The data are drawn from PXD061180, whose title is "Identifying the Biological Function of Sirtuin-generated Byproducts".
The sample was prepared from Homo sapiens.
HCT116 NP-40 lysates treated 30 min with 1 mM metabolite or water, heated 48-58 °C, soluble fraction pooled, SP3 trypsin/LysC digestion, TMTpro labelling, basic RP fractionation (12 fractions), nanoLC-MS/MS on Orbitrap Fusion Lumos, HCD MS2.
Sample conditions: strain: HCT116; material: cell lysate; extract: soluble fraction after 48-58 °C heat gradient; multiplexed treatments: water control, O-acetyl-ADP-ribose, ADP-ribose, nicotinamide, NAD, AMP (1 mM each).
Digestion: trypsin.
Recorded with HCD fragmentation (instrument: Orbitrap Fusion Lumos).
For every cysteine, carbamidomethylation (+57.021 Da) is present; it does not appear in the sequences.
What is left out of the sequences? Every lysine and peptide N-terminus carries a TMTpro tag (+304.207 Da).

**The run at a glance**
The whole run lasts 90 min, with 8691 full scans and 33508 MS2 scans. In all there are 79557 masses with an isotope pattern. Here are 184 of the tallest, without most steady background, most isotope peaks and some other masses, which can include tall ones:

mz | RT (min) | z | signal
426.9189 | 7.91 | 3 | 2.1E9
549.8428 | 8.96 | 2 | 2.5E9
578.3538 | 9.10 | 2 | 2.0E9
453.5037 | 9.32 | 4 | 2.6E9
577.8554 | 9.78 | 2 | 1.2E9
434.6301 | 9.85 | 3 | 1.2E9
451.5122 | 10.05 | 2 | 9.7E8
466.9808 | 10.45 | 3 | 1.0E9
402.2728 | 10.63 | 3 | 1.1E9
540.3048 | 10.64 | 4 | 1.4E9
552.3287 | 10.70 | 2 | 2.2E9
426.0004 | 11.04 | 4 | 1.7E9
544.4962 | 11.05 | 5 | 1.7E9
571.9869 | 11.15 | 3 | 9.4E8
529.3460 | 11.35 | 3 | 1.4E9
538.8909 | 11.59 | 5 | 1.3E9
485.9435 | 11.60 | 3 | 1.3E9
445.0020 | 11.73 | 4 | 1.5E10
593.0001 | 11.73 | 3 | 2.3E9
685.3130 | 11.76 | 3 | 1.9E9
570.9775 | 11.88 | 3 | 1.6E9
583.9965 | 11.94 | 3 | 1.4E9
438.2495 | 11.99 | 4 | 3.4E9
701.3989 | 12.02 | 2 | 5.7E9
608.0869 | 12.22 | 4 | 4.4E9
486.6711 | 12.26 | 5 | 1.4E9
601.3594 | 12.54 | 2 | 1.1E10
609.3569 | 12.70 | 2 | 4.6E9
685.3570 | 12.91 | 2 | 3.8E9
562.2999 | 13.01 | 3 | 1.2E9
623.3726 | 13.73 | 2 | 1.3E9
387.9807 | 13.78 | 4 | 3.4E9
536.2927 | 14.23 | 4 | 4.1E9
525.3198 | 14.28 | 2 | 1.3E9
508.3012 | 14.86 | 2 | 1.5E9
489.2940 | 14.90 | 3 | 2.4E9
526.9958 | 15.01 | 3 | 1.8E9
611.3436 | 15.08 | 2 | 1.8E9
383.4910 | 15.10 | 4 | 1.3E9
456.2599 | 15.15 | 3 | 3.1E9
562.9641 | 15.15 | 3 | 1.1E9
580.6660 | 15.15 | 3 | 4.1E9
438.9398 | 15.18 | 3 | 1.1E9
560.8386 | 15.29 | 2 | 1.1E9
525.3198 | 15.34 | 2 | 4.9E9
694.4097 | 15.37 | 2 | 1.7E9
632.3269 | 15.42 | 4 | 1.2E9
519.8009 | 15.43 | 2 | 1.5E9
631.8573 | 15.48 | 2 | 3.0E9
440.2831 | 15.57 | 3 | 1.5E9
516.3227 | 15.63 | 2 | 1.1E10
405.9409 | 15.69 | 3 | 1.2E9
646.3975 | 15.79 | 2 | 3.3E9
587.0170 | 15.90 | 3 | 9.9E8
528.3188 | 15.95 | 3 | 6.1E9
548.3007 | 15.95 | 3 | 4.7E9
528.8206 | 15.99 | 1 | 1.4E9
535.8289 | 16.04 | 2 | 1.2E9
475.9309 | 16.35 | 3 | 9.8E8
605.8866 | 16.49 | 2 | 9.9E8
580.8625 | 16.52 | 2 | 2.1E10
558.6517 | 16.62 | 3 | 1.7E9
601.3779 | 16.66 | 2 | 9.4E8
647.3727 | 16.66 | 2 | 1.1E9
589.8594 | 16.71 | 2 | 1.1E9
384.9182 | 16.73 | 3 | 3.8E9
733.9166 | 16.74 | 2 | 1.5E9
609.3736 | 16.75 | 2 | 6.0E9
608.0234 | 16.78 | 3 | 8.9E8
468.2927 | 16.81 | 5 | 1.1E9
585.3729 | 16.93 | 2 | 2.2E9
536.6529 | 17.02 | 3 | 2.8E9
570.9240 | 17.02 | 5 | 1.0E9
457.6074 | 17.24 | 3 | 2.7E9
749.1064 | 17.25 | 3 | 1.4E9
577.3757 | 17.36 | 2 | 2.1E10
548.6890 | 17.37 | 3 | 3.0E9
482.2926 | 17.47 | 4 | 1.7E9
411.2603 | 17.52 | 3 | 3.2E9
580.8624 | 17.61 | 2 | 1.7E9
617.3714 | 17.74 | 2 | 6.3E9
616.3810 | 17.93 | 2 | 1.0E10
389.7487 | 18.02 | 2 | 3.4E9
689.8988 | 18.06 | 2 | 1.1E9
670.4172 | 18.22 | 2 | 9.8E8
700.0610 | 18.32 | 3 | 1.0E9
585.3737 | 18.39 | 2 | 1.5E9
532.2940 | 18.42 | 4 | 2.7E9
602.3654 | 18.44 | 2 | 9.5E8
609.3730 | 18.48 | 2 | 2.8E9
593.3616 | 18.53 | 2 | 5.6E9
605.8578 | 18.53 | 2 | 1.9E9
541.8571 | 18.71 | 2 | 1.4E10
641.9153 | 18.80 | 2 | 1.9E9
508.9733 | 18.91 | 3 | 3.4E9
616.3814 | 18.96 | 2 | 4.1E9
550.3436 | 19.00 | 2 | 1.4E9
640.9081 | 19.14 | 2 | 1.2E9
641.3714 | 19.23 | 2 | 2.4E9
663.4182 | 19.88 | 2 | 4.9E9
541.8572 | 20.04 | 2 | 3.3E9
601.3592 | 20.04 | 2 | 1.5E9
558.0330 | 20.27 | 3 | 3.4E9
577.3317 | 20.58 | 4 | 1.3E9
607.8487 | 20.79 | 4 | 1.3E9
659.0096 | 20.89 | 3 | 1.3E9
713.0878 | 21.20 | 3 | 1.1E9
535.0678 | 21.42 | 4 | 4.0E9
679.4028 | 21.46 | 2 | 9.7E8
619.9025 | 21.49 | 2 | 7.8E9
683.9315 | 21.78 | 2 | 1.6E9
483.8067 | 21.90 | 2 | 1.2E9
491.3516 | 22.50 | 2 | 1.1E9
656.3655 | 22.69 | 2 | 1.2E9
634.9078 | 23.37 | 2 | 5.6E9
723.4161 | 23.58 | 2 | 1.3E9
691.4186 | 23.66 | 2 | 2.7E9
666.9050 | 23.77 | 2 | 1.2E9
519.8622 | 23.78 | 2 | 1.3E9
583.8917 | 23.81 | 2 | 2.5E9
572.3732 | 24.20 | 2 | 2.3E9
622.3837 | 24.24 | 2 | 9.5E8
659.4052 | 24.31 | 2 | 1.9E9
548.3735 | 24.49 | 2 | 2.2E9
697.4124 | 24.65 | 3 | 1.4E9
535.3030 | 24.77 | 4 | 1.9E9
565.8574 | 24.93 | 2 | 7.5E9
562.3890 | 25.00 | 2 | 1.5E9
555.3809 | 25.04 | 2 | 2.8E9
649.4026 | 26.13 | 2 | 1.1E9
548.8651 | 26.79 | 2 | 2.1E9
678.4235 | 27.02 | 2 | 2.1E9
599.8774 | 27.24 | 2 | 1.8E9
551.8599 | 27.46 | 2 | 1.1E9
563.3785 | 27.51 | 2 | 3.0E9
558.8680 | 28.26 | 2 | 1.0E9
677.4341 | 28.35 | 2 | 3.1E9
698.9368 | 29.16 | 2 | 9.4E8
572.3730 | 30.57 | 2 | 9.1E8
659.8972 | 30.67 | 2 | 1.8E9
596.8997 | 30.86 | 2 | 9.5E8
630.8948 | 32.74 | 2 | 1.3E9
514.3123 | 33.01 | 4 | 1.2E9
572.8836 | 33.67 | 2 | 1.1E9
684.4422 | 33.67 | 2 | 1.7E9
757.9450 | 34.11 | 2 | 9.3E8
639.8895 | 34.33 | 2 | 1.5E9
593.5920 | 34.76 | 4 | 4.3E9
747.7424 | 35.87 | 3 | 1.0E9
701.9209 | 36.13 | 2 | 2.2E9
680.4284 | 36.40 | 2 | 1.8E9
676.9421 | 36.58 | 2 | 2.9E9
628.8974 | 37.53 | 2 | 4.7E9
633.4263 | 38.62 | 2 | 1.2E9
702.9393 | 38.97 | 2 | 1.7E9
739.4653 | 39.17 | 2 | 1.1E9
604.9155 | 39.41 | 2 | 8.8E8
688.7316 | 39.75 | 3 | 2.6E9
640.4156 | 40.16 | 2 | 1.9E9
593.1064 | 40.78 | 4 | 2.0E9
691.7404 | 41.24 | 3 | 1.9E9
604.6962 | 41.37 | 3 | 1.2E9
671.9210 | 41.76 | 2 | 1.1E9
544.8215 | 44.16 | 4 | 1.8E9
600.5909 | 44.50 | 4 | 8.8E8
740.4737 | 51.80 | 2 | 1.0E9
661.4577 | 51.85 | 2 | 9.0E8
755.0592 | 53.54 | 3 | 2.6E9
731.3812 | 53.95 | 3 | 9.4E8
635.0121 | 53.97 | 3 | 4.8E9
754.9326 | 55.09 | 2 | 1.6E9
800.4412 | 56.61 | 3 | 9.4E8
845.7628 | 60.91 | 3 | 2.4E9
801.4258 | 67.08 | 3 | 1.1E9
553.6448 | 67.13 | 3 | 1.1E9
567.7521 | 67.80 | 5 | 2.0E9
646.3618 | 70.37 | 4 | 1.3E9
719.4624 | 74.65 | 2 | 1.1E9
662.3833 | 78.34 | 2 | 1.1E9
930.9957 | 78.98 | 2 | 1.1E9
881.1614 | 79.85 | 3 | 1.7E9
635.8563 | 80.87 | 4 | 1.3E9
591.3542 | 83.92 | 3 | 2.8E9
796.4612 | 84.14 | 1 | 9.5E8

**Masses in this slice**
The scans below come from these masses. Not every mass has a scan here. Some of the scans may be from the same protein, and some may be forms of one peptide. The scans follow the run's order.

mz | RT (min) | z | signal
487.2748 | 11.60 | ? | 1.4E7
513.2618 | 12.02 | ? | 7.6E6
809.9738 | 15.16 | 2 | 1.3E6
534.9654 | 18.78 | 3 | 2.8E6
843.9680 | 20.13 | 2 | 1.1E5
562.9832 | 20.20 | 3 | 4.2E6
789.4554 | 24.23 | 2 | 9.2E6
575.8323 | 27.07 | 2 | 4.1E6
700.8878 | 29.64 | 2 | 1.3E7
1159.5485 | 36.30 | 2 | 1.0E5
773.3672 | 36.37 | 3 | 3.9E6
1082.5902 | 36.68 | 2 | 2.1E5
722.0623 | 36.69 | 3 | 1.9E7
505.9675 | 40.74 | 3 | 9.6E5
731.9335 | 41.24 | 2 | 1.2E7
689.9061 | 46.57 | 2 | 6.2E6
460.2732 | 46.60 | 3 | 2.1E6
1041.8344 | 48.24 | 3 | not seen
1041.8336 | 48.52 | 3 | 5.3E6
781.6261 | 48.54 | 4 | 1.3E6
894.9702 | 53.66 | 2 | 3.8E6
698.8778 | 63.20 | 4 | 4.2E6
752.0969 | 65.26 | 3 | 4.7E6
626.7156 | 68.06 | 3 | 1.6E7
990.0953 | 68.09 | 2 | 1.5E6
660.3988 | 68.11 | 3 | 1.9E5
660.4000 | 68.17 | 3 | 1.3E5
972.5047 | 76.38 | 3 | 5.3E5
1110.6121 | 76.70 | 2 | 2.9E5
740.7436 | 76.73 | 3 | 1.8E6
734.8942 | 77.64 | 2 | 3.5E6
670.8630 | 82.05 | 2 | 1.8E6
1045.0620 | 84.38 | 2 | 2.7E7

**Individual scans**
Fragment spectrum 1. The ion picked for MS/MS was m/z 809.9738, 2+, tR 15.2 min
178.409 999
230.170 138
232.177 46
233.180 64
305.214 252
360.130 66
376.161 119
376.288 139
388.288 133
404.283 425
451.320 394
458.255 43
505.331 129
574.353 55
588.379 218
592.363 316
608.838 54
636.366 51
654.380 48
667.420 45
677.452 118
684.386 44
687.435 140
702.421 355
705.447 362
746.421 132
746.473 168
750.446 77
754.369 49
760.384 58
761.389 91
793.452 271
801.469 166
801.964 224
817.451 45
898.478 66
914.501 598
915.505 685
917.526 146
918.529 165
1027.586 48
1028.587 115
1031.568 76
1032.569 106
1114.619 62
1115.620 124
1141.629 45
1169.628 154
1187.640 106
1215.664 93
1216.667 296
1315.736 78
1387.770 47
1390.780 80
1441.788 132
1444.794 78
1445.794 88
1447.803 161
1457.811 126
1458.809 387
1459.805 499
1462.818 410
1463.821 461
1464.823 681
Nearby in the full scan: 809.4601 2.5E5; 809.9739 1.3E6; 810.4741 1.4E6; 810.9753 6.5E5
Identified fragments:
mz,ion
305.21,whole tag
376.29,a1
404.28,b1
451.32,y1
505.33,b2
574.35,b3-H2O
588.38,y2
592.36,b3
677.45,a4
687.44,b4-H2O
702.42,y3
705.45,b4
817.45,y4
914.50,y5
915.51,y5 M+1
917.53,b6
918.53,b6 M+1
1027.59,y6
1031.57,b7
1114.62,y7
1215.66,y8
Leading candidate: VTSLPDNHK
ID confidence: firm, 99%

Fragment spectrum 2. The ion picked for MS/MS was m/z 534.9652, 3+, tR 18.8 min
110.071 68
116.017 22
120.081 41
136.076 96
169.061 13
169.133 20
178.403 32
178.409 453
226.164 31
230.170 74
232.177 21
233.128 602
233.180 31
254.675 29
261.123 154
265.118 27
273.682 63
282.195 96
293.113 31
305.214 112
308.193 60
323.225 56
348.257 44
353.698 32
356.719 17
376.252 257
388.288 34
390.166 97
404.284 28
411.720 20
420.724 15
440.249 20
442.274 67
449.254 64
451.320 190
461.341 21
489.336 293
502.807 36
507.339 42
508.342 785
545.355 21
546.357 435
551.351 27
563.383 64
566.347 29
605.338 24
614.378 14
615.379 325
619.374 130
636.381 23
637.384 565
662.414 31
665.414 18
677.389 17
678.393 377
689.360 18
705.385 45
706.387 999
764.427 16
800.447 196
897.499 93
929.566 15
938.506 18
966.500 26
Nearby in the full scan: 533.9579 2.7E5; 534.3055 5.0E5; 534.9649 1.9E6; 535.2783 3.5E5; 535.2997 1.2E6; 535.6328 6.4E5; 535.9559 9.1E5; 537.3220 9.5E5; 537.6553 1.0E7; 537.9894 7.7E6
Identified fragments:
mz,ion
136.08,imm(Y)
226.16,y1^2
233.13,int(PY-CO)
254.68,y2^2
261.12,int(PY)
265.12,int(YE-CO)
293.11,int(YE)
305.21,whole tag
348.26,a1
376.25,b1
390.17,int(PYE)
440.25,y5-H2O^2
449.25,y5^2
451.32,y1
461.34,a2
489.34,b2
508.34,y2
546.36,b3
619.37,y3-H2O
637.38,y3
678.39,a4
706.39,b4
800.45,y4
897.50,y5
938.51,a6
966.50,b6
Leading candidate: ALGCPYEGK
ID confidence: firm, 99%

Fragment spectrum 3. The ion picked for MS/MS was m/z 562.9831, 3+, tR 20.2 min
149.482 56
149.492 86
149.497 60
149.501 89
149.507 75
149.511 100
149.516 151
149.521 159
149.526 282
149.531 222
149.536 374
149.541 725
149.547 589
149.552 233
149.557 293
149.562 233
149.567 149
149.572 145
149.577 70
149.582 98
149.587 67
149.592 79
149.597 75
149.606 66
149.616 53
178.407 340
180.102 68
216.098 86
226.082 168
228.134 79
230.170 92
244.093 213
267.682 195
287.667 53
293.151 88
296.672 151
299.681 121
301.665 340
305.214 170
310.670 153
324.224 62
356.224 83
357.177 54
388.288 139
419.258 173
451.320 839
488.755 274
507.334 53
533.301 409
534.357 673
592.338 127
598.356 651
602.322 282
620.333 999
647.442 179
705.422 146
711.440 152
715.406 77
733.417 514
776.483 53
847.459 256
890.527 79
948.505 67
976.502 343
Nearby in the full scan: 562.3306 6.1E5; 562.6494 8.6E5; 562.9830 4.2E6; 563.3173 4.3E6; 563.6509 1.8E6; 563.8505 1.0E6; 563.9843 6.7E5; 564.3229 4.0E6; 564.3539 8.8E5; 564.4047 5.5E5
Identified fragments:
mz,ion
267.68,y2-CH4SO^2
299.68,y2^2
305.21,whole tag
324.22,y3-CH4SO^2
356.22,y3^2
357.18,int(LNE)
419.26,b1
451.32,y1
533.30,b2
534.36,y2-CH4SO
592.34,a3
598.36,y2
602.32,b3-H2O
620.33,b3
647.44,y3-CH4SO
705.42,a4
711.44,y3
715.41,b4-H2O
733.42,b4
776.48,y4-CH4SO
847.46,b5
890.53,y5-CH4SO
948.51,a6
976.50,b6
Leading candidate: NNSLNELM(+15.99)K
ID confidence: firm, 99%

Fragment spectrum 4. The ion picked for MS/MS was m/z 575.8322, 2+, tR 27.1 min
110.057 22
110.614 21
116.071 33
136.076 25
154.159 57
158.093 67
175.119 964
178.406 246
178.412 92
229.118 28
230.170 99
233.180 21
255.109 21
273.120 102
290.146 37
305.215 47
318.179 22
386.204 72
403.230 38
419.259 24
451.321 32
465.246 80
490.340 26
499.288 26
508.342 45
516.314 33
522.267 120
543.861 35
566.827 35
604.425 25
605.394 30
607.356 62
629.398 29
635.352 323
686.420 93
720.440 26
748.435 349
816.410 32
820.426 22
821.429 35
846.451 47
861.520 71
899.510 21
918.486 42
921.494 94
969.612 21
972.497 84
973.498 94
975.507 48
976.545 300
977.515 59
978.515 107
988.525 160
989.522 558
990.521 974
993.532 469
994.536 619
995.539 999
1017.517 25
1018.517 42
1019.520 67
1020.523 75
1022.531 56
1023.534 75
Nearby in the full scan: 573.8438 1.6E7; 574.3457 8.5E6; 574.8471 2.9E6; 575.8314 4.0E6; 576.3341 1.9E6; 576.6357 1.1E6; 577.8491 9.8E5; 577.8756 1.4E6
Identified fragments:
mz,ion
158.09,y1-NH3
175.12,y1
273.12,y2-NH3
290.15,y2
305.22,whole tag
386.20,y3-NH3
403.23,y3
465.25,b1
499.29,y4-NH3
516.31,y4
522.27,b2
566.83,prec-H2O^2
607.36,a3
629.40,y5
635.35,b3
686.42,y6
720.44,a4
748.44,b4
861.52,b5
976.55,b6
Leading candidate: CGLLLDR
ID confidence: firm, 99%

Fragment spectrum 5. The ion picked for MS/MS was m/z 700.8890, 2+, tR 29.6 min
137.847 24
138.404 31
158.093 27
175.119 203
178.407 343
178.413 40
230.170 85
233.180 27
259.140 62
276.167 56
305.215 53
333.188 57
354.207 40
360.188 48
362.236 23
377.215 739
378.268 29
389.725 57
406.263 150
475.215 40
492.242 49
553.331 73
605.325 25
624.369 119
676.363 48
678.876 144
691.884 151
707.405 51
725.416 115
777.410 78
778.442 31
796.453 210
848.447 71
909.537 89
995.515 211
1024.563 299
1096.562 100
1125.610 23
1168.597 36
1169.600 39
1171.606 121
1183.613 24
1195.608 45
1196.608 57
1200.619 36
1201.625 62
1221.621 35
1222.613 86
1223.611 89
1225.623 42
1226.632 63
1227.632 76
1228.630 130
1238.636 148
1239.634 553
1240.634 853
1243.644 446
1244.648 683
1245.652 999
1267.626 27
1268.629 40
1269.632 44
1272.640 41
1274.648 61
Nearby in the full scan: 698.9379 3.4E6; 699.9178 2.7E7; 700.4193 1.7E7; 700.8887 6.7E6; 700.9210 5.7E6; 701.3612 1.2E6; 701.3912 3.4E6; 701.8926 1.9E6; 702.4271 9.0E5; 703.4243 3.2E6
Identified fragments:
mz,ion
158.09,y1-NH3
175.12,y1
259.14,y2-NH3
276.17,y2
305.22,whole tag
360.19,y3-NH3
377.22,y3
378.27,a1
406.26,b1
475.22,y4-NH3
492.24,y4
553.33,b2
605.33,y5
624.37,b3
676.36,y6
691.88,prec-H2O^2
707.41,b4-H2O
725.42,b4
777.41,y7
778.44,b5-H2O
796.45,b5
848.45,y8
909.54,b6
995.52,y9
1024.56,b7
1125.61,b8
Leading candidate: TFATALDTTR
ID confidence: firm, 99%

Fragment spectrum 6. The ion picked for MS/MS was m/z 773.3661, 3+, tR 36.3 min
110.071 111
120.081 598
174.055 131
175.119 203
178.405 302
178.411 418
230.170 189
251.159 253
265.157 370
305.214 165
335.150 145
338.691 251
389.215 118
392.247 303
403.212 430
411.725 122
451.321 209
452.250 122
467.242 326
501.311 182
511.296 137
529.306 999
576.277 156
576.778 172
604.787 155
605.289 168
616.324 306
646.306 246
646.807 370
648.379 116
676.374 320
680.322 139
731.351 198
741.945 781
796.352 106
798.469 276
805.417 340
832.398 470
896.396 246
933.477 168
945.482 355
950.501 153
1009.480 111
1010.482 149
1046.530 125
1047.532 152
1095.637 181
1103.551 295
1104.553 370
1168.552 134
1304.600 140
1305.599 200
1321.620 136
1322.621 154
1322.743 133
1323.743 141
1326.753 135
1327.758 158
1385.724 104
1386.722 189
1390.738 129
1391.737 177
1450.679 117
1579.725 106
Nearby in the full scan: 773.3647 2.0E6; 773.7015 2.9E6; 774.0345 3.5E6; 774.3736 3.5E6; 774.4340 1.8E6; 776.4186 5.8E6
Identified fragments:
mz,ion
110.07,imm(H)
120.08,imm(F)
175.12,y1
265.16,b2^2
305.21,whole tag
338.69,b3^2
392.25,b1
403.21,b4^2
467.24,b5^2
501.31,a2
511.30,b2-H2O
529.31,b2
576.28,b6^2
576.78,b6^2 M+1
604.79,b7^2
605.29,b7^2 M+1
616.32,y5-CH4SO
646.31,b8-H2O^2
646.81,b8-H2O^2 M+1
648.38,a3
676.37,b3
680.32,y5
731.35,y6-CH4SO
805.42,b4
832.40,y7-CH4SO
896.40,y7
933.48,b5
945.48,y8-CH4SO
1009.48,y8
1046.53,y9-CH4SO
1047.53,y9-CH4SO M+1
1103.55,y10-CH4SO
1104.55,y10-CH4SO M+1
1321.62,y11-CH4SO
1322.62,y11-CH4SO M+1
Leading candidate: SHFEQW(+31.99)GTLTDCVVM(+15.99)R
ID confidence: good, 90%

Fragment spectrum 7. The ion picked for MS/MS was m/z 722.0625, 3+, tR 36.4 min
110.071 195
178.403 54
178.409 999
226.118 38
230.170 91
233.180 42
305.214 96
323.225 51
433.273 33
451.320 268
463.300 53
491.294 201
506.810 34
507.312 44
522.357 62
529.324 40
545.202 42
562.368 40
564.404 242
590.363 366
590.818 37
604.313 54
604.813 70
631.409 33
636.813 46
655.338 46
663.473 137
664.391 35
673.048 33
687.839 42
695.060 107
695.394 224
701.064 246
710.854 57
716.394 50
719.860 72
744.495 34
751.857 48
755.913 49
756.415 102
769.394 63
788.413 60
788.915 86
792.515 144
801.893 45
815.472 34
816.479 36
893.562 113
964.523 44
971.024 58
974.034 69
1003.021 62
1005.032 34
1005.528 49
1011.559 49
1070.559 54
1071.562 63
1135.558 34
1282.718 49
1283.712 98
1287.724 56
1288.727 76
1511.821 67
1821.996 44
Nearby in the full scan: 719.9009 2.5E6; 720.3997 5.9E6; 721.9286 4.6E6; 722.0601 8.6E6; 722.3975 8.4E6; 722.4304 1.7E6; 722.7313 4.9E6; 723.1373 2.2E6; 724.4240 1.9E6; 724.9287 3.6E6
Identified fragments:
mz,ion
110.07,imm(H)
305.21,whole tag
451.32,y1
463.30,a1
491.29,b1
506.81,y6-H2O^2
545.20,int(PQM(+15.99)GD)
562.37,a2
564.40,y2
590.36,b2
663.47,y3
716.39,prec-NH3^3
792.52,y4
815.47,b4
816.48,b4 M+1
893.56,y5
1070.56,b7-CH4SO
1071.56,b7-CH4SO M+1
Leading candidate: WVPQM(+15.99)GDHTEVLK
ID confidence: firm, 99%

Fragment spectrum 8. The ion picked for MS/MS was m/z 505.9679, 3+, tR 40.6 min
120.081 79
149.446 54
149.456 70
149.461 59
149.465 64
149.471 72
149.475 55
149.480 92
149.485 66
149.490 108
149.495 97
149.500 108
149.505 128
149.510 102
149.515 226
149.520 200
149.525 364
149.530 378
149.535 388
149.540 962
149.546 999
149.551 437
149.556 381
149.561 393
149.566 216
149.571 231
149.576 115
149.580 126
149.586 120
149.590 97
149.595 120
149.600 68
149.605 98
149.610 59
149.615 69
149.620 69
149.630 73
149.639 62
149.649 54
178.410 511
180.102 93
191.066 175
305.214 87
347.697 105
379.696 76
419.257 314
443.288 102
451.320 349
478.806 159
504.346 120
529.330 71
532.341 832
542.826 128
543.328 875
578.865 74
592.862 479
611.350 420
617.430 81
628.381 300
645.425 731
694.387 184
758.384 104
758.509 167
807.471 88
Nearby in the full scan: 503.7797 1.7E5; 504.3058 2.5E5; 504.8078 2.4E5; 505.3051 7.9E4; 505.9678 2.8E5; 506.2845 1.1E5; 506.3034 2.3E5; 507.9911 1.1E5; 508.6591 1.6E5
Identified fragments:
mz,ion
305.21,whole tag
347.70,y3-CH4SO^2
379.70,y3^2
419.26,b1
451.32,y1
504.35,a2
532.34,b2
611.35,y2
617.43,a3
645.43,b3
694.39,y3-CH4SO
758.38,y3
758.51,b4
807.47,y4-CH4SO
Leading candidate: NLLIM(+15.99)CK
ID confidence: firm, 99%

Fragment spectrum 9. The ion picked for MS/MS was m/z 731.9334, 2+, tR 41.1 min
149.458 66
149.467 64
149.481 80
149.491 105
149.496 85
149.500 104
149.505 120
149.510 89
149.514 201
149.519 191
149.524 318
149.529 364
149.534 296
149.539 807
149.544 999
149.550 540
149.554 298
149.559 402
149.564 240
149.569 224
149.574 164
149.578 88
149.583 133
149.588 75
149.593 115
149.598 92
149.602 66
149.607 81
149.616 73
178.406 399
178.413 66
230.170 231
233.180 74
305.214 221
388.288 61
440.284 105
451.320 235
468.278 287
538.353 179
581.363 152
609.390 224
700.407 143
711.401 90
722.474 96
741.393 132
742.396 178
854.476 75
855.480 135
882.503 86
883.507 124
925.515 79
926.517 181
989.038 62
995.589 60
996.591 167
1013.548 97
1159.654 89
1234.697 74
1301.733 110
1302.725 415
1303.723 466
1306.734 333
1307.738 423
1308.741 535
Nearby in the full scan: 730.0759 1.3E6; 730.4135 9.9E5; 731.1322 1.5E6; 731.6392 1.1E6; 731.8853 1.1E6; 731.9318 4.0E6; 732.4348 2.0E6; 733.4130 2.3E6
Identified fragments:
mz,ion
305.21,whole tag
440.28,a1
451.32,y1
468.28,b1
538.35,y2
581.36,b2
609.39,y3
722.47,y4
741.39,b3
854.48,b4
882.50,y5
925.52,b5
995.59,y6
Leading candidate: YLCIASK
ID confidence: good, 90%

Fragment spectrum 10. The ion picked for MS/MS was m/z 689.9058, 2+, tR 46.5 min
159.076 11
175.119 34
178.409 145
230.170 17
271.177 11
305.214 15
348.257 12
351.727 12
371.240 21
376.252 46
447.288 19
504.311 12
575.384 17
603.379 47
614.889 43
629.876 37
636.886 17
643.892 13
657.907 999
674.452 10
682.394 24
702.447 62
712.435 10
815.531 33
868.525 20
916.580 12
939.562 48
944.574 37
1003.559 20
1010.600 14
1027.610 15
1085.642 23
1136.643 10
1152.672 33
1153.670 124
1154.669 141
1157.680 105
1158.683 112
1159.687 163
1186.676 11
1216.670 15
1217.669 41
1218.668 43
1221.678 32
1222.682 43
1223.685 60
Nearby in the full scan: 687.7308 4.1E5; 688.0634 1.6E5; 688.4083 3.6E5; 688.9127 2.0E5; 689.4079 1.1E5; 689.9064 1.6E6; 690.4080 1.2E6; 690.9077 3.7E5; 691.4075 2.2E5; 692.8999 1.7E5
Identified fragments:
mz,ion
175.12,y1
271.18,y2-NH3
305.21,whole tag
348.26,a1
371.24,y3-CH4SO
376.25,b1
447.29,b2
504.31,b3
575.38,a4
603.38,b4
657.91,prec-CH4SO^2
674.45,a5
702.45,b5
712.44,y6-CH4SO
815.53,b6
868.53,y8-CH4SO
916.58,a7
939.56,y9-CH4SO
944.57,b7
1003.56,y9
1027.61,b8-CH4SO
1186.68,b9-H2O
Leading candidate: AAGVVLEM(+15.99)IR
ID confidence: good, 90%

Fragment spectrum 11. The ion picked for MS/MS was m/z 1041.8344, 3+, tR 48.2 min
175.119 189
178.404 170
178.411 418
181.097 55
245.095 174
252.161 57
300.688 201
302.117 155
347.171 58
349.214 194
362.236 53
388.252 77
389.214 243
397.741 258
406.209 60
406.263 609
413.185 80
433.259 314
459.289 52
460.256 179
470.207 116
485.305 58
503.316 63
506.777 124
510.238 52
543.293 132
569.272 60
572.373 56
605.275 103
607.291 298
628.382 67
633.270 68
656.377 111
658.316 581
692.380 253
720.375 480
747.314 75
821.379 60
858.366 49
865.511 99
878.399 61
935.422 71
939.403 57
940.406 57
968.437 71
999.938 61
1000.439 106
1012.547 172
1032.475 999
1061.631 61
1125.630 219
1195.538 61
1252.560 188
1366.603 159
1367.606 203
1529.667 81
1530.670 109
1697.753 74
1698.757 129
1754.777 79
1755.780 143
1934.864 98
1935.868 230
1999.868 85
Identified fragments:
mz,ion
175.12,y1
245.10,int(PM(+15.99))
302.12,int(PM(+15.99)G)
389.21,y3
406.26,b1
413.19,int(PPAM(+15.99))
460.26,int(PPPPA)
470.21,int(PM(+15.99)GPA)
485.31,b2-H2O
503.32,b2
510.24,int(PPPAM(+15.99))
572.37,a3
607.29,int(PPPPAM(+15.99))
633.27,int(PM(+15.99)GPAY)
658.32,y6
821.38,y7
865.51,b6
878.40,y8
935.42,y9
999.94,y19^2
1000.44,y19^2 M+1
1012.55,b7
1032.48,y10
1061.63,b8-CH4SO
1125.63,b8
1195.54,y11
1252.56,y12
1366.60,y13
1367.61,y13 M+1
1529.67,y14
1530.67,y14 M+1
1697.75,y16
1698.76,y16 M+1
1754.78,y17
1755.78,y17 M+1
1934.86,y19-CH4SO
Leading candidate: TPPPPAM(+15.99)IPM(+15.99)GPAYNGYPGGYPGDVDR
ID confidence: firm, 99%

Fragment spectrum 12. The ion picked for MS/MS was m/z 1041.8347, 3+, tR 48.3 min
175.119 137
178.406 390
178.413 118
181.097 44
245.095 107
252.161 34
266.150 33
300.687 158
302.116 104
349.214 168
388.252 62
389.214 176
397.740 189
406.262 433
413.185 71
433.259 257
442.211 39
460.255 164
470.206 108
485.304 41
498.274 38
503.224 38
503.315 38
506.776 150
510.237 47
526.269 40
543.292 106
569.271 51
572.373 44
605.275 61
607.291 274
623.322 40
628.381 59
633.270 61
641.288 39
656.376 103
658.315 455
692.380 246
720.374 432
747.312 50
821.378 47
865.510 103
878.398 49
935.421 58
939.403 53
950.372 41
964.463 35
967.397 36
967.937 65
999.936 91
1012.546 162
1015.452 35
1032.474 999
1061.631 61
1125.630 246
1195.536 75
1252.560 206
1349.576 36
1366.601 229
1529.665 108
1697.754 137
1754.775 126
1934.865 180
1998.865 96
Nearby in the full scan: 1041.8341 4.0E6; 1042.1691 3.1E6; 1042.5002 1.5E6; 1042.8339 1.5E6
The same precursor as scan 11 and at about the same time. The peaks in common include scan 11's y10, y11, y12, y13, y14, y16, y17 and y19^2.
Identified fragments:
mz,ion
175.12,y1
245.10,int(PM(+15.99))
266.15,int(PPA)
302.12,int(PM(+15.99)G)
389.21,y3
406.26,b1
413.19,int(PPAM(+15.99))
460.26,int(PPPPA)
470.21,int(PM(+15.99)GPA)
485.30,b2-H2O
503.22,int(PAYNG)
503.32,b2
510.24,int(PPPAM(+15.99))
526.27,int(PPAM(+15.99)I)
572.37,a3
607.29,int(PPPPAM(+15.99))
623.32,int(PPPAM(+15.99)I)
633.27,int(PM(+15.99)GPAY)
641.29,y6-NH3
658.32,y6
821.38,y7
865.51,b6
878.40,y8
935.42,y9
967.94,y19-CH4SO^2
999.94,y19^2
1012.55,b7
1015.45,y10-NH3
1032.47,y10
1061.63,b8-CH4SO
1125.63,b8
1195.54,y11
1252.56,y12
1349.58,y13-NH3
1366.60,y13
1529.67,y14
1697.75,y16
1754.78,y17
1934.87,y19-CH4SO
1998.87,y19
Leading candidate: TPPPPAM(+15.99)IPM(+15.99)GPAYNGYPGGYPGDVDR
ID confidence: firm, 99%

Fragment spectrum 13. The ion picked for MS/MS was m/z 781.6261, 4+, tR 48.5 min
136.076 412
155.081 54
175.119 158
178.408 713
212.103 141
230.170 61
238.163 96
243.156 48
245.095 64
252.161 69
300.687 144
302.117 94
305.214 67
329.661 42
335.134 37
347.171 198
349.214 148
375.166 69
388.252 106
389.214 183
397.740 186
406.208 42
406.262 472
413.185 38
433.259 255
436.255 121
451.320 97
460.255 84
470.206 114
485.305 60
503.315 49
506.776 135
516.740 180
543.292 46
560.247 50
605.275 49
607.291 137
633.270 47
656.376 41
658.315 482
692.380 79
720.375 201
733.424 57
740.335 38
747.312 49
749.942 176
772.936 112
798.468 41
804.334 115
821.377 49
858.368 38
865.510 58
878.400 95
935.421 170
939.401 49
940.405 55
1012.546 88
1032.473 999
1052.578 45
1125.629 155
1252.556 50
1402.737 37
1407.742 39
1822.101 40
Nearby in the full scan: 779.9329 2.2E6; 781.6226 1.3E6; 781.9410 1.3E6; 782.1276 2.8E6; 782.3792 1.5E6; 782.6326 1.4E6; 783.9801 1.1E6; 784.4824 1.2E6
Same neutral mass as scan 11, at another charge and at about the same time. Recurring here: that scan's y1, y3, y6, y7, y8, y9, y10 and y12.
Identified fragments:
mz,ion
136.08,imm(Y)
155.08,int(GP)
175.12,y1
212.10,int(PGG)
245.10,int(PM(+15.99))
302.12,int(PM(+15.99)G)
305.21,whole tag
329.66,y6^2
335.13,int(YNG)
375.17,int(GYPG)
389.21,y3
406.26,b1
413.19,int(PPAM(+15.99))
460.26,int(PPPPA)
470.21,int(PM(+15.99)GPA)
485.31,b2-H2O
503.32,b2
516.74,y10^2
607.29,int(PPPPAM(+15.99))
633.27,int(PM(+15.99)GPAY)
658.32,y6
821.38,y7
865.51,b6
878.40,y8
935.42,y9
1012.55,b7
1032.47,y10
1125.63,b8
1252.56,y12
Leading candidate: TPPPPAM(+15.99)IPM(+15.99)GPAYNGYPGGYPGDVDR
ID confidence: firm, 99%

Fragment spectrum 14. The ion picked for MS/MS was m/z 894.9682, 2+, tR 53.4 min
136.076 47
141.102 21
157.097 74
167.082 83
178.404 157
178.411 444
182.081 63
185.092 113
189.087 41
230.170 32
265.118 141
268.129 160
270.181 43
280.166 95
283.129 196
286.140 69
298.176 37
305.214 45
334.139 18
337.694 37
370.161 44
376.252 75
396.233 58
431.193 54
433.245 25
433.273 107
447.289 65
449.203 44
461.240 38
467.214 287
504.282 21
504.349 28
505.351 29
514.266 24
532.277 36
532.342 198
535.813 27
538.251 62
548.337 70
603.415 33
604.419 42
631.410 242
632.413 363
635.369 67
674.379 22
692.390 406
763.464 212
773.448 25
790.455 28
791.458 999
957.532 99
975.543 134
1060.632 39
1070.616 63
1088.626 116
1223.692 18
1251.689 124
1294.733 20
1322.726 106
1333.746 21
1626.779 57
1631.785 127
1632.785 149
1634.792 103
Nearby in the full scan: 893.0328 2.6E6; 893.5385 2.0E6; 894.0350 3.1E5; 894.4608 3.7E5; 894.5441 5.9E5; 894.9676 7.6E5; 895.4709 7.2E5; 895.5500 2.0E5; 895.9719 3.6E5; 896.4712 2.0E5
Identified fragments:
mz,ion
136.08,imm(Y)
157.10,int(GV)
167.08,int(PS-H2O)
182.08,y1
185.09,int(PS)
189.09,int(TS)
265.12,y2-H2O
268.13,int(PST-H2O)
280.17,int(PSI-H2O)
283.13,y2
286.14,int(PST)
298.18,int(PSI)
305.21,whole tag
370.16,y3
376.25,b1
447.29,b2
449.20,y4-H2O
461.24,int(PSIY)
467.21,y4
532.28,int(PSIYA)
538.25,y5
548.34,b3
635.37,b4
674.38,b5-H2O
692.39,b5
763.46,a6
773.45,b6-H2O
791.46,b6
957.53,b8-H2O
975.54,b8
1060.63,a9
1070.62,b9-H2O
1088.63,b9
1223.69,a10
1251.69,b10
1294.73,a11
1322.73,b11
Leading candidate: AATSGVPSIYAPSTY
ID confidence: firm, 99%

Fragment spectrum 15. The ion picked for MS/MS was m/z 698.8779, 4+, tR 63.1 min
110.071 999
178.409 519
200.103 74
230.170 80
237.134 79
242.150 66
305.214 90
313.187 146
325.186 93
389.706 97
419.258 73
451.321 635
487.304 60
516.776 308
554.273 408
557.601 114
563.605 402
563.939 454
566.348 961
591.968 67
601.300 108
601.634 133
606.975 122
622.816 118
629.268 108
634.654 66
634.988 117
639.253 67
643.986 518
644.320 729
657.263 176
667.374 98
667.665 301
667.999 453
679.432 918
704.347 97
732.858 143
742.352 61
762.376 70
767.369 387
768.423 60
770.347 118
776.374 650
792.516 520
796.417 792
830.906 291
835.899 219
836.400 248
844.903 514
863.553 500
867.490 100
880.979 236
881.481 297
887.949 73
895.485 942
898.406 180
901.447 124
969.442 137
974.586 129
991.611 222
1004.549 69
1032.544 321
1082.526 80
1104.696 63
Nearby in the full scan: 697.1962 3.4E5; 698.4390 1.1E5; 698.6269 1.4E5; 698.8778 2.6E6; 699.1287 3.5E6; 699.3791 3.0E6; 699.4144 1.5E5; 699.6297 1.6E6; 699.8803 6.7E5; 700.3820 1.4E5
Identified fragments:
mz,ion
110.07,imm(H)
200.10,int(QA)
237.13,int(VH)
242.15,int(IQ)
305.21,whole tag
313.19,int(IQA)
419.26,b1
451.32,y1
487.30,y6-H2O^2
516.78,b6^2
563.61,b12^3
563.94,b12^3 M+1
566.35,y2
601.30,b13^3
601.63,b13^3 M+1
622.82,b8^2
643.99,b14^3
644.32,b14^3 M+1
657.26,int(PDYGSH)
667.37,b3
667.67,b15^3
668.00,b15^3 M+1
679.43,y3
704.35,b9^2
732.86,b10^2
767.37,b11-H2O^2
768.42,a4
776.37,b11^2
792.52,y4
796.42,b4
835.90,b12-H2O^2
836.40,b12-H2O^2 M+1
844.90,b12^2
863.55,y5
867.49,a5
880.98,y13^2
881.48,y13^2 M+1
895.49,b5
901.45,b13^2
974.59,y6-NH3
991.61,y6
1004.55,a6
1032.54,b6
1104.70,y7
Leading candidate: NFTEVHPDYGSHIQALLDK
ID confidence: firm, 99%

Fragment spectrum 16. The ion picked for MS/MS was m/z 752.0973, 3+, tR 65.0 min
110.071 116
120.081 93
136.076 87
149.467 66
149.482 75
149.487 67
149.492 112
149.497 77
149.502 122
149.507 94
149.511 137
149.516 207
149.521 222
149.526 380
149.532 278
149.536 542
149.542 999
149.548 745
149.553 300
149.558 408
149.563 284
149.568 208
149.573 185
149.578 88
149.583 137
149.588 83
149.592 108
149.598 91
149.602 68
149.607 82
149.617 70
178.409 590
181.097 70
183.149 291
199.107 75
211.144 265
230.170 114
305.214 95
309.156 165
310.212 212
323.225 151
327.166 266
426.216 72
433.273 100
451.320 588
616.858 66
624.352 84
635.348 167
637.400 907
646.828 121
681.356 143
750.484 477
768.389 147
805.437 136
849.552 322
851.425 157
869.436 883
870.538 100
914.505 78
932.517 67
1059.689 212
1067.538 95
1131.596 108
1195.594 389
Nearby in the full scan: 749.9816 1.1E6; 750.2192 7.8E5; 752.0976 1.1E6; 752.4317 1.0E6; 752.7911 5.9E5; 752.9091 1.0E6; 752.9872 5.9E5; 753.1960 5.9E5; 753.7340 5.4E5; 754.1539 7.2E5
Identified fragments:
mz,ion
305.21,whole tag
309.16,int(PTQ-H2O)
310.21,int(PIV)
327.17,int(PTQ)
433.27,b1
451.32,y1
637.40,y2
681.36,b3
750.48,y3
768.39,b4
805.44,b5-CH4SO
849.55,y4
851.43,b5-H2O
869.44,b5
1059.69,y6
1067.54,b7
1131.60,b8-CH4SO
1195.59,b8
Leading candidate: QM(+15.99)TSTPTQPIVIWK
ID confidence: firm, 99%

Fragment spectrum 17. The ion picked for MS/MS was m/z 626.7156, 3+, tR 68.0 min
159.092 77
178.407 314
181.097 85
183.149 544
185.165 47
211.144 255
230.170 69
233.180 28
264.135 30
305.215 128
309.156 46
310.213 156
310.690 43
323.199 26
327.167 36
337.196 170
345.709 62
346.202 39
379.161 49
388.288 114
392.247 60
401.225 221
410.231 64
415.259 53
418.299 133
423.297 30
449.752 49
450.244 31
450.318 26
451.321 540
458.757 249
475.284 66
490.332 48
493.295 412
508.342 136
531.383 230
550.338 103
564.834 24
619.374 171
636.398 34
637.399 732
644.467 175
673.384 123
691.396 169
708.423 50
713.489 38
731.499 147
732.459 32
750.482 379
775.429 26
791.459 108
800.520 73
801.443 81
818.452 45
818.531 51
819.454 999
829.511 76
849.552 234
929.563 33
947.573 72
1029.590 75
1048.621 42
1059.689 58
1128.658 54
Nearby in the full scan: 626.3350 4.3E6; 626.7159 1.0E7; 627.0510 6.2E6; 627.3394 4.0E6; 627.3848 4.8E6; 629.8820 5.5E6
Compared with scan 16, the neutral mass is about 376.15 Da lighter. The peaks in common include scan 16's y1, y2, y3, y4 and y6. Shifted by that mass: that scan's b4 to 392.25 (b1 here), b5 to 493.30 (b2 here), b7 to 691.40 (b4 here), b8 to 819.45 (b5 here).
Identified fragments:
mz,ion
159.09,imm(W)
183.15,int(PI-CO)
211.14,int(PI)
305.22,whole tag
309.16,int(PTQ-H2O)
310.21,int(PIV)
310.69,y2-NH3^2
327.17,int(PTQ)
392.25,b1
423.30,int(PIVI)
451.32,y1
475.28,b2-H2O
493.30,b2
637.40,y2
673.38,b4-H2O
691.40,b4
750.48,y3
791.46,a5
801.44,b5-H2O
819.45,b5
849.55,y4
1029.59,b7
1059.69,y6
1128.66,b8
Leading candidate: STPTQPIVIWK
ID confidence: firm, 99%

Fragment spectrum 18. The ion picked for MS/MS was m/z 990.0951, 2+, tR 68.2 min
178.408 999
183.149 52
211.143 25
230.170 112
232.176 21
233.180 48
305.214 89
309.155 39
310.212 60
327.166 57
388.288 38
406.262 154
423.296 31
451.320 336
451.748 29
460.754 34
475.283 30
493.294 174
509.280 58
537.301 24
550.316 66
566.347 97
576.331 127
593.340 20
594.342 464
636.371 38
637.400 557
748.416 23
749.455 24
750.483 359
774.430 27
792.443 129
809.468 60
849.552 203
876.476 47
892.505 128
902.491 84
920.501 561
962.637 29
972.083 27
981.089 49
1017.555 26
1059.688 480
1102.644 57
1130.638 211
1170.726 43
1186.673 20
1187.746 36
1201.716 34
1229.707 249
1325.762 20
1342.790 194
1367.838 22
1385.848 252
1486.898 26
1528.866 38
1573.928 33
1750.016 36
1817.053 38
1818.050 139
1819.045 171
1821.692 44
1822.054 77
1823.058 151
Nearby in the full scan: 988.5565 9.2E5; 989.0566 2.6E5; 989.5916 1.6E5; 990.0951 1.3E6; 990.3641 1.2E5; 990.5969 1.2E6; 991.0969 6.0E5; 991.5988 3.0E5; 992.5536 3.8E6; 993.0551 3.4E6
Relative to scan 17, the neutral mass is about 101.05 Da heavier. The peaks in common include that scan's y1, y2, y3, y4 and y6. Moved by the same mass: that scan's b1 to 493.29 (b2 here), b2 to 594.34 (b3 here), b4 to 792.44 (b5 here), b5 to 920.50 (b6 here), b7 to 1130.64 (b8 here).
Identified fragments:
mz,ion
183.15,int(PI-CO)
211.14,int(PI)
305.21,whole tag
309.16,int(PTQ-H2O)
310.21,int(PIV)
327.17,int(PTQ)
406.26,b1
423.30,int(PIVI)
451.32,y1
475.28,b2-H2O
493.29,b2
537.30,int(PTQPI)
566.35,a3
576.33,b3-H2O
594.34,b3
636.37,int(PTQPIV)
637.40,y2
750.48,y3
774.43,b5-H2O
792.44,b5
849.55,y4
892.51,a6
902.49,b6-H2O
920.50,b6
962.64,y5
981.09,prec-H2O^2
1017.56,b7
1059.69,y6
1102.64,a8
1130.64,b8
1170.73,y7-NH3
1187.75,y7
1201.72,a9
1229.71,b9
1325.76,b10-NH3
1342.79,b10
1367.84,y9-H2O
1385.85,y9
1486.90,y10
1528.87,b11
1573.93,y11
Leading candidate: TSTPTQPIVIWK
ID confidence: firm, 99%

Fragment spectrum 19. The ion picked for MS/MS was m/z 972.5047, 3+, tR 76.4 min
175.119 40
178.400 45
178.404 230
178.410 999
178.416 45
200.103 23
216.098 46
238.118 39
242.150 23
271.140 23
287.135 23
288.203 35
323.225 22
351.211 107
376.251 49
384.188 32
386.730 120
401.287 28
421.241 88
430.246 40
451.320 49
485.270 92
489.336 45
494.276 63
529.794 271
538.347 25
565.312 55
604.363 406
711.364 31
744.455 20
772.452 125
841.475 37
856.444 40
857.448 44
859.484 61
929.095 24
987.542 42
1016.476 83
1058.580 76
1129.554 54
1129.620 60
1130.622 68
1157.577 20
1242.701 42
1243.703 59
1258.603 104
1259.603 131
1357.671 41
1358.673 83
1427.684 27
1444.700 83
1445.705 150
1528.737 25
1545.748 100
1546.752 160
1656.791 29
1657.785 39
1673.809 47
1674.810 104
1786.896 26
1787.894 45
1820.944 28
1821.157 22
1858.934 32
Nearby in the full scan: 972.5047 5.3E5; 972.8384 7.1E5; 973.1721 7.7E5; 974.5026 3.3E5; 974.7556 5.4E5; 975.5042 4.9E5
Identified fragments:
mz,ion
175.12,y1
271.14,int(QAA)
287.14,int(ASQ)
288.20,y2
376.25,b1
384.19,int(PASQ)
401.29,y3
489.34,b2
538.35,y4
604.36,b3
744.46,a5
772.45,b5
841.48,b6-H2O
856.44,y7
857.45,y7 M+1
859.48,b6
987.54,b7
1016.48,y8
1058.58,b8
1129.55,y9
1129.62,b9
1130.62,b9 M+1
1242.70,b10
1243.70,b10 M+1
1258.60,y10
1259.60,y10 M+1
1357.67,y11
1427.68,y12-NH3
1444.70,y12
1528.74,y13-NH3
1545.75,y13
1546.75,y13 M+1
1656.79,y14-NH3
1657.79,y14-NH3 M+1
1673.81,y14
1786.90,y15
1787.89,y15 M+1
Leading candidate: ALDPASQAALQTSVELCCGTHLLR
ID confidence: firm, 99%

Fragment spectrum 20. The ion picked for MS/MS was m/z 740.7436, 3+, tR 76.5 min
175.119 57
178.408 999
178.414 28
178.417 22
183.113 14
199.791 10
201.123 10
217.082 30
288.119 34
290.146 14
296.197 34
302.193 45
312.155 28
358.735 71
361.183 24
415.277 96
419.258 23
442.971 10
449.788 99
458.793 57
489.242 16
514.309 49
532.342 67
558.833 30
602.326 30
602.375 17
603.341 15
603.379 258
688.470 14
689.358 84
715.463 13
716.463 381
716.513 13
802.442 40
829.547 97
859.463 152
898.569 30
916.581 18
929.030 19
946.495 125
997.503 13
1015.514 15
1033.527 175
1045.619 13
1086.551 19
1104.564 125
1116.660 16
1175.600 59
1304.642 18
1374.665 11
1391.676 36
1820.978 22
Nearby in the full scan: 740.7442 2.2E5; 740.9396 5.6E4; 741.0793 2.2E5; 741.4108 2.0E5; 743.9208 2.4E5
Identified fragments:
mz,ion
175.12,y1
183.11,int(IS-H2O)
201.12,int(IS)
217.08,int(SE)
288.12,int(SEA)
290.15,y2
361.18,y3
419.26,b1
489.24,y4
532.34,b2
602.33,y5
603.38,b3
688.47,a4
689.36,y6
716.46,b4
802.44,y7
829.55,b5
859.46,y8
898.57,b6-H2O
916.58,b6
946.50,y9
1015.51,y10-H2O
1033.53,y10
1045.62,b7
1086.55,y11-H2O
1104.56,y11
1116.66,b8
1175.60,y12
1304.64,y13
1391.68,y14
Leading candidate: NIAIISEAASSGISLQADR
ID confidence: firm, 99%

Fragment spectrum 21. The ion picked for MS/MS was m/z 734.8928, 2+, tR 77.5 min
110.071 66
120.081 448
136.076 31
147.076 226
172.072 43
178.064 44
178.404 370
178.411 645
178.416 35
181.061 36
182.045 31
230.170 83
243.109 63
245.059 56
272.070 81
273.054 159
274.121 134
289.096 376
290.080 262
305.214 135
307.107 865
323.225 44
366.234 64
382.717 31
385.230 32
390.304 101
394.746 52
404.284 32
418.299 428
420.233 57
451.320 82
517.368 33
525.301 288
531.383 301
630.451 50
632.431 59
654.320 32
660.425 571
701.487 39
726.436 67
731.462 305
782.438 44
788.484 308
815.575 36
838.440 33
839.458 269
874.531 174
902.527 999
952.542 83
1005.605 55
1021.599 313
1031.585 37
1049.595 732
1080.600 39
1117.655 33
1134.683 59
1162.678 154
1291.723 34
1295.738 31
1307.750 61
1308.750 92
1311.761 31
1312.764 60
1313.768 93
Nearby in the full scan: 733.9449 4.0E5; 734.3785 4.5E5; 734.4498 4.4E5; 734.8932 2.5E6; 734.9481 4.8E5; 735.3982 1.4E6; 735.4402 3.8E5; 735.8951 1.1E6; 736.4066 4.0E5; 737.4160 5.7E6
Identified fragments:
mz,ion
120.08,imm(F)
147.08,y1
172.07,int(GN)
243.11,int(AGN)
274.12,int(IC)
289.10,y2-H2O
290.08,y2-NH3
305.21,whole tag
307.11,y2
390.30,a1
418.30,b1
531.38,b2
632.43,a3
660.43,b3
731.46,b4
788.48,b5
874.53,a6
902.53,b6
1021.60,a7
1031.59,b7-H2O
1049.60,b7
1134.68,a8
1162.68,b8
Leading candidate: LLEAGNFICQ
ID confidence: firm, 99%

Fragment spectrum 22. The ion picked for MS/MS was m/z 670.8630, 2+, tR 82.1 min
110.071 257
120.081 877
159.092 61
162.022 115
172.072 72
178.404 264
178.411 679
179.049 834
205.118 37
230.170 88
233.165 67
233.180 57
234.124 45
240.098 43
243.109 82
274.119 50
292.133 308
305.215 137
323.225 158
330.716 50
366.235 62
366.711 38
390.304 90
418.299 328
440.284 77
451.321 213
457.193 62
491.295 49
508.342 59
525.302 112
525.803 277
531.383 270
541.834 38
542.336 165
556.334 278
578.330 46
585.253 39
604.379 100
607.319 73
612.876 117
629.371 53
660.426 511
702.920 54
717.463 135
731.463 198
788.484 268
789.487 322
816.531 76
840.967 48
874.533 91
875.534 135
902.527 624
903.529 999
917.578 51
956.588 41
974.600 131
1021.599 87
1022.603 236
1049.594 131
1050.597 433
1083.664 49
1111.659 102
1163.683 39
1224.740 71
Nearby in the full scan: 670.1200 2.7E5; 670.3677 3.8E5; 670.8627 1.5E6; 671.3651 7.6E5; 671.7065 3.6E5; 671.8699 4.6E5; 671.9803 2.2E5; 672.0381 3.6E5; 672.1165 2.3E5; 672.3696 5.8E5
Against scan 21, this peptide measures about 128.06 Da lighter. Shared peaks include that scan's b1, b2, b3, b4, b5, b6 and b7. Shifted by that mass: that scan's y2 to 179.05 (y1 here).
Identified fragments:
mz,ion
120.08,imm(F)
179.05,y1
243.11,int(AGN)
292.13,y2
305.22,whole tag
390.30,a1
418.30,b1
531.38,b2
660.43,b3
731.46,b4
788.48,b5
874.53,a6
902.53,b6
1021.60,a7
1049.59,b7
Leading candidate: LLEAGNFIC
ID confidence: firm, 99%

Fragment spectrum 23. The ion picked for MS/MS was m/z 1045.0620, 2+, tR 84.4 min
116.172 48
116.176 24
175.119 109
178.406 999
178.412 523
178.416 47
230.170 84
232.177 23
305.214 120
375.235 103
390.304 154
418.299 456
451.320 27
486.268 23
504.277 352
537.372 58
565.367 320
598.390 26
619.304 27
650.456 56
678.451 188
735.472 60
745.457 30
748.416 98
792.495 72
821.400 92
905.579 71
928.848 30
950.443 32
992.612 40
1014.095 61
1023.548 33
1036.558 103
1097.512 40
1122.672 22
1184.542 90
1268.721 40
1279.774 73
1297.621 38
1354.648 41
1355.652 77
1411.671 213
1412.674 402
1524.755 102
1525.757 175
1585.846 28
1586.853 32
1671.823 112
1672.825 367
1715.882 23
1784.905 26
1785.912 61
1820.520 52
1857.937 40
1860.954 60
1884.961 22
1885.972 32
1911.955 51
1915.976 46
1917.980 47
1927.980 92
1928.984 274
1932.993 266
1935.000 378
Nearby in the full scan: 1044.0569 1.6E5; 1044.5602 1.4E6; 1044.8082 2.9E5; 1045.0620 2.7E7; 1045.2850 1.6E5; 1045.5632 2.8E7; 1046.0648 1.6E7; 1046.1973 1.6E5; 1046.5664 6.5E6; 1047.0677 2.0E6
Identified fragments:
mz,ion
175.12,y1
305.21,whole tag
375.24,y3
390.30,a1
418.30,b1
486.27,y4-H2O
504.28,y4
537.37,a2
565.37,b2
619.30,y5
650.46,a3
678.45,b3
735.47,b4
792.50,b5
821.40,y7
905.58,b6
950.44,y8
992.61,b7
1097.51,y9
1184.54,y10
1268.72,b9
1297.62,y11
1354.65,y12
1411.67,y13
1524.76,y14
1525.76,y14 M+1
1585.85,b12
1586.85,b12 M+1
1671.82,y15
Leading candidate: LFIGGLSFETTDESLR
ID confidence: firm, 99%

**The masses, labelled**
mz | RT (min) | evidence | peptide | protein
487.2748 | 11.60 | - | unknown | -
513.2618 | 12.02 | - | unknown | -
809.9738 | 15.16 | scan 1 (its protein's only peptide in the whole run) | VTSLPDNHK | MAIP1 (rests on one peptide)
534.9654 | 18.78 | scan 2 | ALGCPYEGK | HMGCL
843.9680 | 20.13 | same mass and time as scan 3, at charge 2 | NNSLNELM(+15.99)K | SBNO1
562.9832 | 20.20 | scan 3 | NNSLNELM(+15.99)K | SBNO1
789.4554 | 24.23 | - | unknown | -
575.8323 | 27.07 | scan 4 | CGLLLDR | AARS2
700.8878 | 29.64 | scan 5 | TFATALDTTR | HAUS8
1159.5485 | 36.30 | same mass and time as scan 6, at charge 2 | SHFEQW(+31.99)GTLTDCVVM(+15.99)R | HNRNPA1 (or a close relative)
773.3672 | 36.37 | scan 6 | SHFEQW(+31.99)GTLTDCVVM(+15.99)R | HNRNPA1 (or a close relative)
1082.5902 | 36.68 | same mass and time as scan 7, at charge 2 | WVPQM(+15.99)GDHTEVLK | HMGCL
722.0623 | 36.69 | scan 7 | WVPQM(+15.99)GDHTEVLK | HMGCL
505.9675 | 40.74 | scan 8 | NLLIM(+15.99)CK | HAUS8
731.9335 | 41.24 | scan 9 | YLCIASK | SBNO1
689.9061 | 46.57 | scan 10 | AAGVVLEM(+15.99)IR | RUVBL2
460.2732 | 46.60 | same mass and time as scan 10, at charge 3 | AAGVVLEM(+15.99)IR | RUVBL2
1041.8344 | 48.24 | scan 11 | TPPPPAM(+15.99)IPM(+15.99)GPAYNGYPGGYPGDVDR | LSR
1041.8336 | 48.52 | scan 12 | TPPPPAM(+15.99)IPM(+15.99)GPAYNGYPGGYPGDVDR | LSR
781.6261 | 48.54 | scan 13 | TPPPPAM(+15.99)IPM(+15.99)GPAYNGYPGGYPGDVDR | LSR
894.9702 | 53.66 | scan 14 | AATSGVPSIYAPSTY | LSR
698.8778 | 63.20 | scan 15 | NFTEVHPDYGSHIQALLDK | CAT
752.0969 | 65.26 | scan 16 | QM(+15.99)TSTPTQPIVIWK | LSR
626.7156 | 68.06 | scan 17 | STPTQPIVIWK | LSR
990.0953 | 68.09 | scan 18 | TSTPTQPIVIWK | LSR
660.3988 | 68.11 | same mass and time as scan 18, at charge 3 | TSTPTQPIVIWK | LSR
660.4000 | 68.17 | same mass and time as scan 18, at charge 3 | TSTPTQPIVIWK | LSR
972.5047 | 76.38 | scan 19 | ALDPASQAALQTSVELCCGTHLLR | AARS2
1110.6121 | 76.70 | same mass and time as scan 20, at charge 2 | NIAIISEAASSGISLQADR | SBNO1
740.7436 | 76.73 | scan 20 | NIAIISEAASSGISLQADR | SBNO1
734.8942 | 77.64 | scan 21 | LLEAGNFICQ | HMGCL
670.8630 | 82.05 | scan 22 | LLEAGNFIC | HMGCL
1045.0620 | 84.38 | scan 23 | LFIGGLSFETTDESLR | HNRNPA1 (or a close relative)

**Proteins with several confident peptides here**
- Scans 2, 7, 21 and 22: 4 peptides of Hydroxymethylglutaryl-CoA lyase, mitochondrial (HMGCL, P35914). These scans cover residues 81-93, 171-179 and 299-308 of its 325 residues.
- Scans 3, 9 and 20: 3 peptides of Protein strawberry notch homolog 1 (SBNO1, A3KN83). These scans cover residues 160-168, 603-609 and 934-952 of its 1393 residues.
- Scans 4 and 19: 2 peptides of Alanine--tRNA ligase, mitochondrial (AARS2, Q5JTZ9). These scans cover residues 555-561 and 733-756 of its 985 residues.
- Scans 5 and 8: 2 peptides of HAUS augmin-like complex subunit 8 (HAUS8, Q9BT25). These scans cover residues 177-183 and 235-244 of its 410 residues.
- Scans 6 and 23: 2 peptides of Heterogeneous nuclear ribonucleoprotein A1 (HNRNPA1, P09651). These scans cover residues 16-47 of its 372 residues. Each could also come from a close relative.
- Scans 11, 12, 13, 14, 16, 17 and 18: 5 peptides of Lipolysis-stimulated lipoprotein receptor (LSR, Q86X29). These scans cover residues 114-127, 314-328 and 336-362 of its 649 residues.